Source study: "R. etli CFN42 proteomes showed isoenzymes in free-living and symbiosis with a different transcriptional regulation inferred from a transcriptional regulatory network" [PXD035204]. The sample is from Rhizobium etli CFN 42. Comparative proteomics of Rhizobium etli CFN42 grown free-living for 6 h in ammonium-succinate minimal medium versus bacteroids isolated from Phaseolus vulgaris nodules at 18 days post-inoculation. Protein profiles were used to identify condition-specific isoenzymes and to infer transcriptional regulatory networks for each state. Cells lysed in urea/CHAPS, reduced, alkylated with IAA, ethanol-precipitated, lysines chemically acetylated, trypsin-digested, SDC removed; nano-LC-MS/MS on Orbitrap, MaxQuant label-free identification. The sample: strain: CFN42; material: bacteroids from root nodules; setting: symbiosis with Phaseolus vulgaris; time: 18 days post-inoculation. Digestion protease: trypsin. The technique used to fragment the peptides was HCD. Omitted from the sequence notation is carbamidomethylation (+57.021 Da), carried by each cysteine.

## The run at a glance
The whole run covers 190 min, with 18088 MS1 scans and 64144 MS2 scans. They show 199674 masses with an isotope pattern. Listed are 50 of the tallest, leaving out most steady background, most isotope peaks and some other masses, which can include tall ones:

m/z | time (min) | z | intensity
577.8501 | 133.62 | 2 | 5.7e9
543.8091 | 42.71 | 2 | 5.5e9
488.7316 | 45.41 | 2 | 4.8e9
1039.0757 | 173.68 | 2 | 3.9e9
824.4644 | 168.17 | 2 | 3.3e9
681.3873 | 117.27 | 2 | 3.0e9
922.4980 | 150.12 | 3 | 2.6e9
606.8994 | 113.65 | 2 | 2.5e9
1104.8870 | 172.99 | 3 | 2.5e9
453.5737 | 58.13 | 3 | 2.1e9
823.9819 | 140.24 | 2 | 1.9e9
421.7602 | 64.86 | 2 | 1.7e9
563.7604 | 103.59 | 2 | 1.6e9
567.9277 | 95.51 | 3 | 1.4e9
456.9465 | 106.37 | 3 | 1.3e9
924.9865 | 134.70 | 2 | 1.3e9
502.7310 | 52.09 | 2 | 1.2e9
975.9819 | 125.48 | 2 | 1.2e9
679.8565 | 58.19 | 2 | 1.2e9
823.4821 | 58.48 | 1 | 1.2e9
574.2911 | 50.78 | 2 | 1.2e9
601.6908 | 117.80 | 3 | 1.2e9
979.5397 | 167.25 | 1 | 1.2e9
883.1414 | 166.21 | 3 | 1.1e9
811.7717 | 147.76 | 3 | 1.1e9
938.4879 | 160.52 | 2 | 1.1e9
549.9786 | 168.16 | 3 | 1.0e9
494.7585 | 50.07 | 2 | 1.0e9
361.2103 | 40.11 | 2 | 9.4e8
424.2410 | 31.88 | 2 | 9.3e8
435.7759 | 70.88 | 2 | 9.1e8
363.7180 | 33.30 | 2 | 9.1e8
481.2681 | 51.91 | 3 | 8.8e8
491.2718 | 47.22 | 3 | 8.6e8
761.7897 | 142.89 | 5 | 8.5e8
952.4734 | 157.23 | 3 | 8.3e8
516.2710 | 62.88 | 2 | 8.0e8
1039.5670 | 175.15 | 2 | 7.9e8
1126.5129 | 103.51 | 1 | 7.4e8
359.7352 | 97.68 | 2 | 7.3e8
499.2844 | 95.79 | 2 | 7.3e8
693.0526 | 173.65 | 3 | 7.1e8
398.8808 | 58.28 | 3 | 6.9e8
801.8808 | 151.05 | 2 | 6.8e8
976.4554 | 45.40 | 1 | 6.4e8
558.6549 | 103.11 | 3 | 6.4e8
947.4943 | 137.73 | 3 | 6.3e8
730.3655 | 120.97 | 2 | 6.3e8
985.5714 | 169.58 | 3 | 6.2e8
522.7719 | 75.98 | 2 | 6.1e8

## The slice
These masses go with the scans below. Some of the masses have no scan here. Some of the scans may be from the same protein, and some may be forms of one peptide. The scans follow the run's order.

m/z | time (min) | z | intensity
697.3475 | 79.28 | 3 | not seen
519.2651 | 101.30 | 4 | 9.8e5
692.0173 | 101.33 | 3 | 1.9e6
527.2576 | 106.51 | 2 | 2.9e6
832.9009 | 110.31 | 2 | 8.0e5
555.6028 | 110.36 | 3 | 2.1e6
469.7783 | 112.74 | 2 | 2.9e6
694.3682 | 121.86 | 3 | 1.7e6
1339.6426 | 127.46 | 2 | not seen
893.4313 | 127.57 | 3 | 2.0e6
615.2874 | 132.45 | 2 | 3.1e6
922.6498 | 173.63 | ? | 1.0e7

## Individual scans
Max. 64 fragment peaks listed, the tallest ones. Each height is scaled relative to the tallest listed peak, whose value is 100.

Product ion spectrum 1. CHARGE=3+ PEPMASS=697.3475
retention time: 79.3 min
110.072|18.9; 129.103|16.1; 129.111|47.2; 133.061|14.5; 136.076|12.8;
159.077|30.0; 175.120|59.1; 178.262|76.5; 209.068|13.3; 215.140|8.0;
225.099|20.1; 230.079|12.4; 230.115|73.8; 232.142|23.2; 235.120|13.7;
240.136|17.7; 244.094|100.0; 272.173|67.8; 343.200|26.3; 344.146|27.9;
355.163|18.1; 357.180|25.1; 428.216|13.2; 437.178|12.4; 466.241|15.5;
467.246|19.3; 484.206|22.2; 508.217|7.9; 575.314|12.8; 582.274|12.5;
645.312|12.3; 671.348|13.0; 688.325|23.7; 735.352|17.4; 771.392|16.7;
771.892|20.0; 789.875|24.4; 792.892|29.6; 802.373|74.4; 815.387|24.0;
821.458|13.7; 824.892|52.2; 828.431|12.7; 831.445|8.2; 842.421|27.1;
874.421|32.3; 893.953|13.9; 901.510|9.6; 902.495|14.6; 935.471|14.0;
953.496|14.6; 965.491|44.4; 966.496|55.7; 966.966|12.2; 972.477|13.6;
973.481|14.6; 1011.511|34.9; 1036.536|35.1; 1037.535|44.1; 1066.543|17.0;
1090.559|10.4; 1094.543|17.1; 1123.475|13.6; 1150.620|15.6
Peptide: TGALVANAPHM[Oxidation]PVHLGSMDR
How sure: high, 90%
Annotation: y1 175.120, y4 508.217, y7 815.387, y9 1011.511, y15 2+ 824.892, y16 2+ 874.421, y18 2+ 966.496, b2 159.077, b3 230.115, b4 343.200, y10-CH4SO 1094.543, y12-NH3 2+ 688.325, y15-CH4SO 2+ 792.892, immonium H 110.072

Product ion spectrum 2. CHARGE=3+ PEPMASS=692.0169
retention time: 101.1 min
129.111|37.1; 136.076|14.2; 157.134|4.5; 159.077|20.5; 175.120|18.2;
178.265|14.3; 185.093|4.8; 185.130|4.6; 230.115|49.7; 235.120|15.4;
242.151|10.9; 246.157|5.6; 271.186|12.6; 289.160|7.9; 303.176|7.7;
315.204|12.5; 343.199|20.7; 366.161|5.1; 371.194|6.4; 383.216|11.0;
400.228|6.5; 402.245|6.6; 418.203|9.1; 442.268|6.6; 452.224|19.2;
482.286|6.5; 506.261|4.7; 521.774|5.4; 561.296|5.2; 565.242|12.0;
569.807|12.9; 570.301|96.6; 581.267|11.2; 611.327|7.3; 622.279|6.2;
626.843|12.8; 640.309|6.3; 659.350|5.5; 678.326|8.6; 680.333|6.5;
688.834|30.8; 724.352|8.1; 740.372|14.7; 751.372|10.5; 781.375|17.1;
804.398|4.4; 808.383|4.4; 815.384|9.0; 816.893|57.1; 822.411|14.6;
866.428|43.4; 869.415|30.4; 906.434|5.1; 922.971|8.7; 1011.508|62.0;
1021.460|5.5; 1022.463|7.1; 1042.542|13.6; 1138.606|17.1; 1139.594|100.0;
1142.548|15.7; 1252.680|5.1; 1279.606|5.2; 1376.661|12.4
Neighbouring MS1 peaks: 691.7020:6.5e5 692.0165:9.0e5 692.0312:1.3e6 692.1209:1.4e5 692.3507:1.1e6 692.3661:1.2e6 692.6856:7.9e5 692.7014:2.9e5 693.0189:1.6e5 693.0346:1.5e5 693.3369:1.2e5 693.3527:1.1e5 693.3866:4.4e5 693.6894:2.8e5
Compared with scan 1, the neutral mass is about 15.99 Da lighter. The peaks in common include that scan's b2, b3, b4, y1, y7 and y9. Moved by the same mass, divided by the ion's charge: that scan's y15 2+ to 816.893, y16 2+ to 866.428.
Peptide: TGALVANAPHMPVHLGSMDR
How sure: very high, 99%
Annotation: y1 175.120, y5 565.242, y6 678.326, y7 815.384, y9 1011.508, y9 2+ 506.261, y10 1142.548, y11 1279.606, y11 2+ 640.309, y12 1376.661, y12 2+ 688.834, y13 2+ 724.352, y14 2+ 781.375, y15 2+ 816.893, y16 2+ 866.428, y17 2+ 922.971, b2 159.077, b3 230.115, b4 343.199, b5 442.268, y15-NH3 2+ 808.383, a4 315.204, int AL-CO 157.134, int AL 185.130, int PH 235.120, int GAL 242.151, int PHM 366.161

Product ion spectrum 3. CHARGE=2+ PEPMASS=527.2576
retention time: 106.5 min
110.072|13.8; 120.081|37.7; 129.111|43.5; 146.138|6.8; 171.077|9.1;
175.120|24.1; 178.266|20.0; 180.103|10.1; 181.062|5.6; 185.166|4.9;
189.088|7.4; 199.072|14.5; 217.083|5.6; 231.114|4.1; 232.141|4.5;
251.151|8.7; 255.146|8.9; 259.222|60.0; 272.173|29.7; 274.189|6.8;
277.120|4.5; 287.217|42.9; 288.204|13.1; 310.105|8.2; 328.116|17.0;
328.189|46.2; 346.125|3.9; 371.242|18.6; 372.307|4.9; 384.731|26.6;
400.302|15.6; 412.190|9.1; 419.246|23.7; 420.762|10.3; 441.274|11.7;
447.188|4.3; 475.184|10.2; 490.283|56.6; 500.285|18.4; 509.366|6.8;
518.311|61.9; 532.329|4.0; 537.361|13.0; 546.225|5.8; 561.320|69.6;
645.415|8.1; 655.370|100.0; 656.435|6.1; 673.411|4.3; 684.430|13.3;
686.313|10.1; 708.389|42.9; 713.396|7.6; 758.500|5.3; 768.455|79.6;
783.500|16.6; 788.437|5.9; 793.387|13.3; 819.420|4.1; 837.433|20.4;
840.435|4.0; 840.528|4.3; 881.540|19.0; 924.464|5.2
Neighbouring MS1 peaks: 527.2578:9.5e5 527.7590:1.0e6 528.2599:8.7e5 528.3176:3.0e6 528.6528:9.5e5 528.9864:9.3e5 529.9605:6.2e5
Peptide: ESEFAAMLR
How sure: very high, 99%
Annotation: y1 175.120, y2 288.204, y3 419.246, y4 490.283, y5 561.320, y6 708.389, y7 837.433, y8 924.464, b2 217.083, b3 346.125, y7-H2O 819.420, b2-H2O 199.072, b3-H2O 328.116, b4-H2O 475.184, b5-H2O 546.225, a2 189.088, immonium F 120.081

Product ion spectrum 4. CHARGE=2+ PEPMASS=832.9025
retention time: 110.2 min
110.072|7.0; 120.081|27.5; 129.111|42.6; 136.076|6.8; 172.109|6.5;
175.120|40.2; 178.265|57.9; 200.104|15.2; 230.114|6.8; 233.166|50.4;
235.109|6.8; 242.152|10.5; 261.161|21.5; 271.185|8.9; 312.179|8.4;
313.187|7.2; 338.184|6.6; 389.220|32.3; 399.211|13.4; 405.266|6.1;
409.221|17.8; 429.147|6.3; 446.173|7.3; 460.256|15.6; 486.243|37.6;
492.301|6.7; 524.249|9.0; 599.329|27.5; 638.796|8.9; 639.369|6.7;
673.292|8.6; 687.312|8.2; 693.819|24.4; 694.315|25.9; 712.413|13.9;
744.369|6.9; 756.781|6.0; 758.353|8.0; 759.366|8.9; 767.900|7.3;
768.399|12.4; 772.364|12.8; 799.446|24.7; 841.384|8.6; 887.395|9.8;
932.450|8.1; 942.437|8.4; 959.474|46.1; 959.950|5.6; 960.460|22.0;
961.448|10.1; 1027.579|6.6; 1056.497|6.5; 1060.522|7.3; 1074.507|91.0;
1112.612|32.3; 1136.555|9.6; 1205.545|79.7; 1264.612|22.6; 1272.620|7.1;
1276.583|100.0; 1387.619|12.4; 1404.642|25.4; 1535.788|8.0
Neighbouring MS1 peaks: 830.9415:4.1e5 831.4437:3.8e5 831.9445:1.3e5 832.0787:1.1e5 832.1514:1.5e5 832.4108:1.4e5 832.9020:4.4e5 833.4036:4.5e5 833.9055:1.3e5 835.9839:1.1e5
Peptide: FLQAMDCSILSSHR
How sure: very high, 99%
Annotation: y1 175.120, y2 312.179, y3 399.211, y4 486.243, y5 599.329, y6 712.413, y7 799.446, y8 959.474, y9 1074.507, y10 1205.545, y11 1276.583, y11 2+ 638.796, y12 1404.642, y13 2+ 759.366, b2 261.161, b3 389.220, b4 460.256, y9-H2O 1056.497, y12-NH3 1387.619, y12-H2O 2+ 693.819, y12-NH3 2+ 694.315, a2 233.166, int QA-CO 172.109, int QA 200.104, int LQ 242.152, int LQA 313.187, int QAMD 446.173, immonium H 110.072, immonium F 120.081

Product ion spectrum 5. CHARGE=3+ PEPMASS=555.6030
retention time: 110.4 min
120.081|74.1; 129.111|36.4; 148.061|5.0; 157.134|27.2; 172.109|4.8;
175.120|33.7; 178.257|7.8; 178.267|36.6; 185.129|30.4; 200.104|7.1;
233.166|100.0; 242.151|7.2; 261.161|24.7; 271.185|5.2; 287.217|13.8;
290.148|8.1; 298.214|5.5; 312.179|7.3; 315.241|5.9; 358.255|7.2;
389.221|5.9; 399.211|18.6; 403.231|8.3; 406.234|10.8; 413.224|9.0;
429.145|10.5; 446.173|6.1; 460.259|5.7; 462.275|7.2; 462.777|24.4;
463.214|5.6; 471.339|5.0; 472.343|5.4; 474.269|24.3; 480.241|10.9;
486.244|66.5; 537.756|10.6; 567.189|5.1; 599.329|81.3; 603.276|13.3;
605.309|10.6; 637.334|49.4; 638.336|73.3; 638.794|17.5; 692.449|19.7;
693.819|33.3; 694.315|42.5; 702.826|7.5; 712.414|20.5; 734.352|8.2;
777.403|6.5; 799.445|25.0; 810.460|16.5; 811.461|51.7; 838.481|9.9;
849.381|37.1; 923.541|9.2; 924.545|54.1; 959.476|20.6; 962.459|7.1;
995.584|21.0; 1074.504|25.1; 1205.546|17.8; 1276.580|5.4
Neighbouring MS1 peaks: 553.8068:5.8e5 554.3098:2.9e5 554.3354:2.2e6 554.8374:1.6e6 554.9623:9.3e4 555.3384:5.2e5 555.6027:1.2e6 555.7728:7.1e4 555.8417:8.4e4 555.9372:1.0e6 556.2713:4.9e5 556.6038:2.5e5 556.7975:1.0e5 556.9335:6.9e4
The same neutral mass as scan 4, in a different charge state and at about the same time. Recurring here: that scan's y5, y6, y7, y8, y9, y10, y11 and y11 2+.
Peptide: FLQAMDCSILSSHR
How sure: very high, 99%
Annotation: y1 175.120, y2 312.179, y3 399.211, y4 486.244, y5 599.329, y6 712.414, y7 799.445, y8 959.476, y8 2+ 480.241, y9 1074.504, y9 2+ 537.756, y10 1205.546, y10 2+ 603.276, y11 1276.580, y11 2+ 638.794, y12 2+ 702.826, b2 261.161, b3 389.221, b4 460.259, y12-H2O 2+ 693.819, y12-NH3 2+ 694.315, a2 233.166, int QA-CO 172.109, int QA 200.104, int LQ 242.151, int QAMD 446.173, immonium F 120.081

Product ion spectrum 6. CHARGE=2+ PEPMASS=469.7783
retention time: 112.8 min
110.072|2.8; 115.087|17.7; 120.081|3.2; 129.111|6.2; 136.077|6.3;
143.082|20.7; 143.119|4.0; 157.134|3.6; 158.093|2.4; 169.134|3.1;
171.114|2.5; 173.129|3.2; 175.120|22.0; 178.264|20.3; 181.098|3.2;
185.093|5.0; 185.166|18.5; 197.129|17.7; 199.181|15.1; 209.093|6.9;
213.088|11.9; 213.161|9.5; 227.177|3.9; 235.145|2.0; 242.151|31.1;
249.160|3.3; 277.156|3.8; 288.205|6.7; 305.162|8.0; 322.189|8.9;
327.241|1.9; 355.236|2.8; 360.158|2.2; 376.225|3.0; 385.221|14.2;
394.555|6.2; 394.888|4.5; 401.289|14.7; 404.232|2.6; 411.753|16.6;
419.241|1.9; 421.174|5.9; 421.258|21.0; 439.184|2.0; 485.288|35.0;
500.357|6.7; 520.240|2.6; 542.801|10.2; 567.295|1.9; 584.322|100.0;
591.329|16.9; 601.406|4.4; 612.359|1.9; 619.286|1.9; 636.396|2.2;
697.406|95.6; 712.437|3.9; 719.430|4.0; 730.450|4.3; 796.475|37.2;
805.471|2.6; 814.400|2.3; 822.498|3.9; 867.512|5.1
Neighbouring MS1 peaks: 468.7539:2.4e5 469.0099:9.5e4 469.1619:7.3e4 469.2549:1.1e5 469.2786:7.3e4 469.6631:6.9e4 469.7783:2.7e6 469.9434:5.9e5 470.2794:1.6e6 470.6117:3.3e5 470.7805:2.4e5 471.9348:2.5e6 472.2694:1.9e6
Peptide: AAVLYVFR
How sure: very high, 99%
Annotation: y1 175.120, y2 322.189, y3 421.258, y4 584.322, y5 697.406, y6 796.475, y7 867.512, b2 143.082, b3 242.151, b4 355.236, y1-NH3 158.093, y2-NH3 305.162, y3-NH3 404.232, y4-NH3 567.295, a2 115.087, a4 327.241, int AV-CO 143.119, int AV 171.114, int VL-CO 185.166, int VL 213.161, int LY-CO 249.160, int LY 277.156, int VLY 376.225, immonium F 120.081, immonium Y 136.077

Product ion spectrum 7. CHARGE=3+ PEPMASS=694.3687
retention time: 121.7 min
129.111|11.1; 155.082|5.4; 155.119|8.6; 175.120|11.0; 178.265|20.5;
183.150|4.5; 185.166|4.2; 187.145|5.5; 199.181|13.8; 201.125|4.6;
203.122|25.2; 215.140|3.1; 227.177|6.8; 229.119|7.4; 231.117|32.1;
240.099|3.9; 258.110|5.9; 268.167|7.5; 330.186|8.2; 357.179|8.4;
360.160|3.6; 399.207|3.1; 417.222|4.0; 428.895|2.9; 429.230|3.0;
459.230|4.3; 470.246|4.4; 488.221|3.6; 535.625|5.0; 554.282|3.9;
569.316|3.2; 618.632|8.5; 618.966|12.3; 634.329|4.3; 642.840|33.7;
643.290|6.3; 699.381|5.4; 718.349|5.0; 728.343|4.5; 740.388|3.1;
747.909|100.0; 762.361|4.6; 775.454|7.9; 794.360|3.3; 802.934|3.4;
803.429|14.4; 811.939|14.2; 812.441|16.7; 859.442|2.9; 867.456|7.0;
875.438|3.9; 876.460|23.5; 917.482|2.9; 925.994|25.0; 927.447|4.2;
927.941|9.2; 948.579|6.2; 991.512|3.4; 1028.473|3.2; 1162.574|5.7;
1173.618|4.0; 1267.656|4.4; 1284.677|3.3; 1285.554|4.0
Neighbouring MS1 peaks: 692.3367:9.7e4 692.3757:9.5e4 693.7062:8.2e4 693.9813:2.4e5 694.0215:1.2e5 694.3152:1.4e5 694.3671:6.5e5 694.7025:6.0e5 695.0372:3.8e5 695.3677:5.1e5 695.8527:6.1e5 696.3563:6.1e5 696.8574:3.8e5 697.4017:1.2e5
Peptide: VMVEQPIPMNAGCLRPIR
How sure: high, 90%
Annotation: y1 175.120, y11 1284.677, y11 2+ 642.840, y12 2+ 699.381, y13 2+ 747.909, y14 2+ 811.939, y15 2+ 876.460, y16 2+ 925.994, y17 2+ 991.512, b2 231.117, b3 330.186, b4 459.230, y11-NH3 1267.656, y11-NH3 2+ 634.329, y14-NH3 2+ 803.429, y15-H2O 2+ 867.456, y16-NH3 2+ 917.482, a2 203.122, int VE-CO 201.125, int VE 229.119, int EQ-H2O 240.099, int EQ 258.110, int VEQ 357.179, int MVE 360.160, int MVEQ 488.221, y14 2+ isotope 812.441
Looks chimeric with: IIPGLMAVGEAGCASVHGANR/3 at m/z 694.02, with b2 227.177, y4 417.222, y5 554.282, y7 740.388, y10 1028.473

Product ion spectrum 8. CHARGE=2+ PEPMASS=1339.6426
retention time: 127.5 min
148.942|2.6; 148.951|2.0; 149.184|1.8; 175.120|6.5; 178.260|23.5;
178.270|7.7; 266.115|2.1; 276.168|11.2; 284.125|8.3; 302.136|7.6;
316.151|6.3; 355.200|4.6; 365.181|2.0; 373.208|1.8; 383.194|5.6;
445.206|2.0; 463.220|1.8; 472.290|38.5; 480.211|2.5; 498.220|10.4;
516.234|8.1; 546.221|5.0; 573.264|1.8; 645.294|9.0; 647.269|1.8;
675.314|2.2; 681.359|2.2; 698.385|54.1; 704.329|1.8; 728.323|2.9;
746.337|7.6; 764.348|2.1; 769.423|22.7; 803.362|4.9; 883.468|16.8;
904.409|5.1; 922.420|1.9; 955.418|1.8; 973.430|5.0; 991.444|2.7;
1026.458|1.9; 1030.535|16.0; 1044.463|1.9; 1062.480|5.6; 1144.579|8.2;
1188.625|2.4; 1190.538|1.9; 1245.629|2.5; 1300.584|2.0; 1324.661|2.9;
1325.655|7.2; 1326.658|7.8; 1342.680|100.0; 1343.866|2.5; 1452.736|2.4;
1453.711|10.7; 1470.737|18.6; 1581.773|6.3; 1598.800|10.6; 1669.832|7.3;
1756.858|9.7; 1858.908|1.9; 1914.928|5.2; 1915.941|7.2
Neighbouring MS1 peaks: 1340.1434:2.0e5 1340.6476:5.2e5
Peptide: EATVDFTGTSAQQPTNFNAPEPVTR
How sure: very high, 99%
Annotation: y1 175.120, y2 276.168, y4 472.290, y6 698.385, y7 769.423, y8 883.468, y9 1030.535, y10 1144.579, y11 1245.629, y12 1342.680, y13 1470.737, y14 1598.800, y15 1669.832, y16 1756.858, y18 1914.928, b3 302.136, b5 516.234, b7 764.348, b9 922.420, y6-NH3 681.359, y12-H2O 1324.661, y12-NH3 1325.655, y13-H2O 1452.736, y13-NH3 1453.711, y14-NH3 1581.773, b3-H2O 284.125, b4-H2O 383.194, b5-H2O 498.220, b6-H2O 645.294, b7-H2O 746.337, b8-H2O 803.362, b9-H2O 904.409, b10-H2O 991.444, b11-H2O 1062.480, b12-H2O 1190.538, int TVD 316.151, int TVDF 463.220, y12-NH3 isotope 1326.658, y18 isotope 1915.941

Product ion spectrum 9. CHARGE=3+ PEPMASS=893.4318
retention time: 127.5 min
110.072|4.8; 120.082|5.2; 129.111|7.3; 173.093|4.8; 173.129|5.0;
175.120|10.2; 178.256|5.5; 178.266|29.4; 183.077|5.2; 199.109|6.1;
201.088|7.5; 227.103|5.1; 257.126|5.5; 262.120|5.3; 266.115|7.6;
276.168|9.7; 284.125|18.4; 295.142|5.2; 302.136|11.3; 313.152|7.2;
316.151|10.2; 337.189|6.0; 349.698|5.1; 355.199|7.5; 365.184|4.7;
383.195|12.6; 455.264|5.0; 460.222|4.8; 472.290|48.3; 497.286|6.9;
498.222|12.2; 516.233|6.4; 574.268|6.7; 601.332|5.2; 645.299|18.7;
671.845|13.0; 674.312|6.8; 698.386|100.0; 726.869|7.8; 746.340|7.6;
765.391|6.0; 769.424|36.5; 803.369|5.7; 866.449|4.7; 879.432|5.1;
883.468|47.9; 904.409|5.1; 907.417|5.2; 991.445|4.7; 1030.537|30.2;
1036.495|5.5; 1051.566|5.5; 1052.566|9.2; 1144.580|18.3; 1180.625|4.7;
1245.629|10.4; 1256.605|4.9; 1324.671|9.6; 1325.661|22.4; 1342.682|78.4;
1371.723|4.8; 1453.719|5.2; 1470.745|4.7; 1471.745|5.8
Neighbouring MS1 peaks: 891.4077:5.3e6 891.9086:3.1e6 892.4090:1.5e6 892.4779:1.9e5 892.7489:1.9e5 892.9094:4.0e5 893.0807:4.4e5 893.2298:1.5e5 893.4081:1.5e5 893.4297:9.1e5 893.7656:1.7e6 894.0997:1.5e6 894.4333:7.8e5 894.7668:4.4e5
Same neutral mass as scan 8, in a different charge state and at about the same time. Shared peaks include scan 8's y6, y7, y8, y9, y10, y11, y12 and y13.
Peptide: EATVDFTGTSAQQPTNFNAPEPVTR
How sure: very high, 99%
Annotation: y1 175.120, y2 276.168, y4 472.290, y5 601.332, y6 698.386, y6 2+ 349.698, y7 769.424, y8 883.468, y9 1030.537, y10 1144.580, y11 1245.629, y12 1342.682, y12 2+ 671.845, y13 1470.745, b2 201.088, b3 302.136, b5 516.233, y4-NH3 455.264, y8-NH3 866.449, y12-H2O 1324.671, y12-NH3 1325.661, y13-NH3 1453.719, y13-H2O 2+ 726.869, b2-H2O 183.077, b3-H2O 284.125, b4-H2O 383.195, b5-H2O 498.222, b7-H2O 746.340, b9-H2O 904.409, b10-H2O 991.445, a2 173.093, int PT 199.109, int PE 227.103, int QQ 257.126, int NF 262.120, int PTN-H2O 295.142, int PTN 313.152, int TVD 316.151, int PTNF 460.222, int PTNFN 574.268, int PTNFNA 645.299, immonium F 120.082, y13 isotope 1471.745

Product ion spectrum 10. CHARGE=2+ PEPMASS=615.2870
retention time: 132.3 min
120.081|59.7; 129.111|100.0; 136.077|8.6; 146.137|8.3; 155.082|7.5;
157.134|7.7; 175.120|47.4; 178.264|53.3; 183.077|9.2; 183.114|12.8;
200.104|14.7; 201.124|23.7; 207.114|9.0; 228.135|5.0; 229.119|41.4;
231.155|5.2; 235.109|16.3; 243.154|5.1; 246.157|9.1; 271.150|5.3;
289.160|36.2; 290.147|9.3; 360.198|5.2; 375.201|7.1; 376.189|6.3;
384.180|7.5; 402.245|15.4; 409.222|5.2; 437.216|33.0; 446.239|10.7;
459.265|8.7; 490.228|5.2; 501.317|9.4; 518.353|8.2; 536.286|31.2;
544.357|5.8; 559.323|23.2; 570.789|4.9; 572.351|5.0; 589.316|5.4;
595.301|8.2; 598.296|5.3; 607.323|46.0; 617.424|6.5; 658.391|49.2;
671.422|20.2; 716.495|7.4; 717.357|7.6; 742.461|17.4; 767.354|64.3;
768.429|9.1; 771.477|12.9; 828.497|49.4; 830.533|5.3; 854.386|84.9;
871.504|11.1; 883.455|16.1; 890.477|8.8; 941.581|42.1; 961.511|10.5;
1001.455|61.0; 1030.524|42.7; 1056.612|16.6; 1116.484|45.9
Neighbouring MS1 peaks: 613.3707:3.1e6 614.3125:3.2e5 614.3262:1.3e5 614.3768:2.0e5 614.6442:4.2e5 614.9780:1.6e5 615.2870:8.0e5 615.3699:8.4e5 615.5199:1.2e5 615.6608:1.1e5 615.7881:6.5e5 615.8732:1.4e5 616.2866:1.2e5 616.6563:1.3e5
Peptide: LDFSCAVFDR
How sure: very high, 99%
Annotation: y1 175.120, y2 290.147, y3 437.216, y4 536.286, y5 607.323, y6 767.354, y6 2+ 384.180, y7 854.386, y8 1001.455, y9 1116.484, b2 229.119, b3 376.189, y5-H2O 589.316, a2 201.124, int FS-CO 207.114, int FS 235.109, immonium F 120.081

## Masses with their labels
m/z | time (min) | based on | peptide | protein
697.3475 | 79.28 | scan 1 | TGALVANAPHM[Oxidation]PVHLGSMDR | Probable N-methylhydantoinase (ATP-hydrolyzing)/5-oxoprolinase protein (Q2K0U1)
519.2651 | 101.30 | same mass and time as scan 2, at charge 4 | TGALVANAPHMPVHLGSMDR | Probable N-methylhydantoinase (ATP-hydrolyzing)/5-oxoprolinase protein (Q2K0U1)
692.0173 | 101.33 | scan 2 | TGALVANAPHMPVHLGSMDR | Probable N-methylhydantoinase (ATP-hydrolyzing)/5-oxoprolinase protein (Q2K0U1)
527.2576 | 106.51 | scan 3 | ESEFAAMLR | Probable N-methylhydantoinase (ATP-hydrolyzing)/5-oxoprolinase protein (Q2K0U1)
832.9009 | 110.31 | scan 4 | FLQAMDCSILSSHR | Probable N-methylhydantoinase (ATP-hydrolyzing)/5-oxoprolinase protein (Q2K0U1)
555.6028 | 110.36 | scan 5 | FLQAMDCSILSSHR | Probable N-methylhydantoinase (ATP-hydrolyzing)/5-oxoprolinase protein (Q2K0U1)
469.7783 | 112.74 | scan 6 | AAVLYVFR | Probable N-methylhydantoinase (ATP-hydrolyzing)/5-oxoprolinase protein (Q2K0U1)
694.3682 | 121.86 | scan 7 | VMVEQPIPMNAGCLRPIR | Probable N-methylhydantoinase (ATP-hydrolyzing)/5-oxoprolinase protein (Q2K0U1)
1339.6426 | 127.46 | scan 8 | EATVDFTGTSAQQPTNFNAPEPVTR | Probable N-methylhydantoinase (ATP-hydrolyzing)/5-oxoprolinase protein (Q2K0U1)
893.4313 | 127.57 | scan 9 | EATVDFTGTSAQQPTNFNAPEPVTR | Probable N-methylhydantoinase (ATP-hydrolyzing)/5-oxoprolinase protein (Q2K0U1)
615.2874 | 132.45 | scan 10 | LDFSCAVFDR | Probable N-methylhydantoinase (ATP-hydrolyzing)/5-oxoprolinase protein (Q2K0U1)
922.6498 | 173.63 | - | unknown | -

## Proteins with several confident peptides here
- Scans 1, 2, 3, 4, 5, 6, 7, 8, 9 and 10: 7 peptides of Probable N-methylhydantoinase (ATP-hydrolyzing)/5-oxoprolinase protein (RHE_PE00300, Q2K0U1). These scans cover residues 725-754, 850-858, 949-999 and 1132-1145 of its 1203 residues.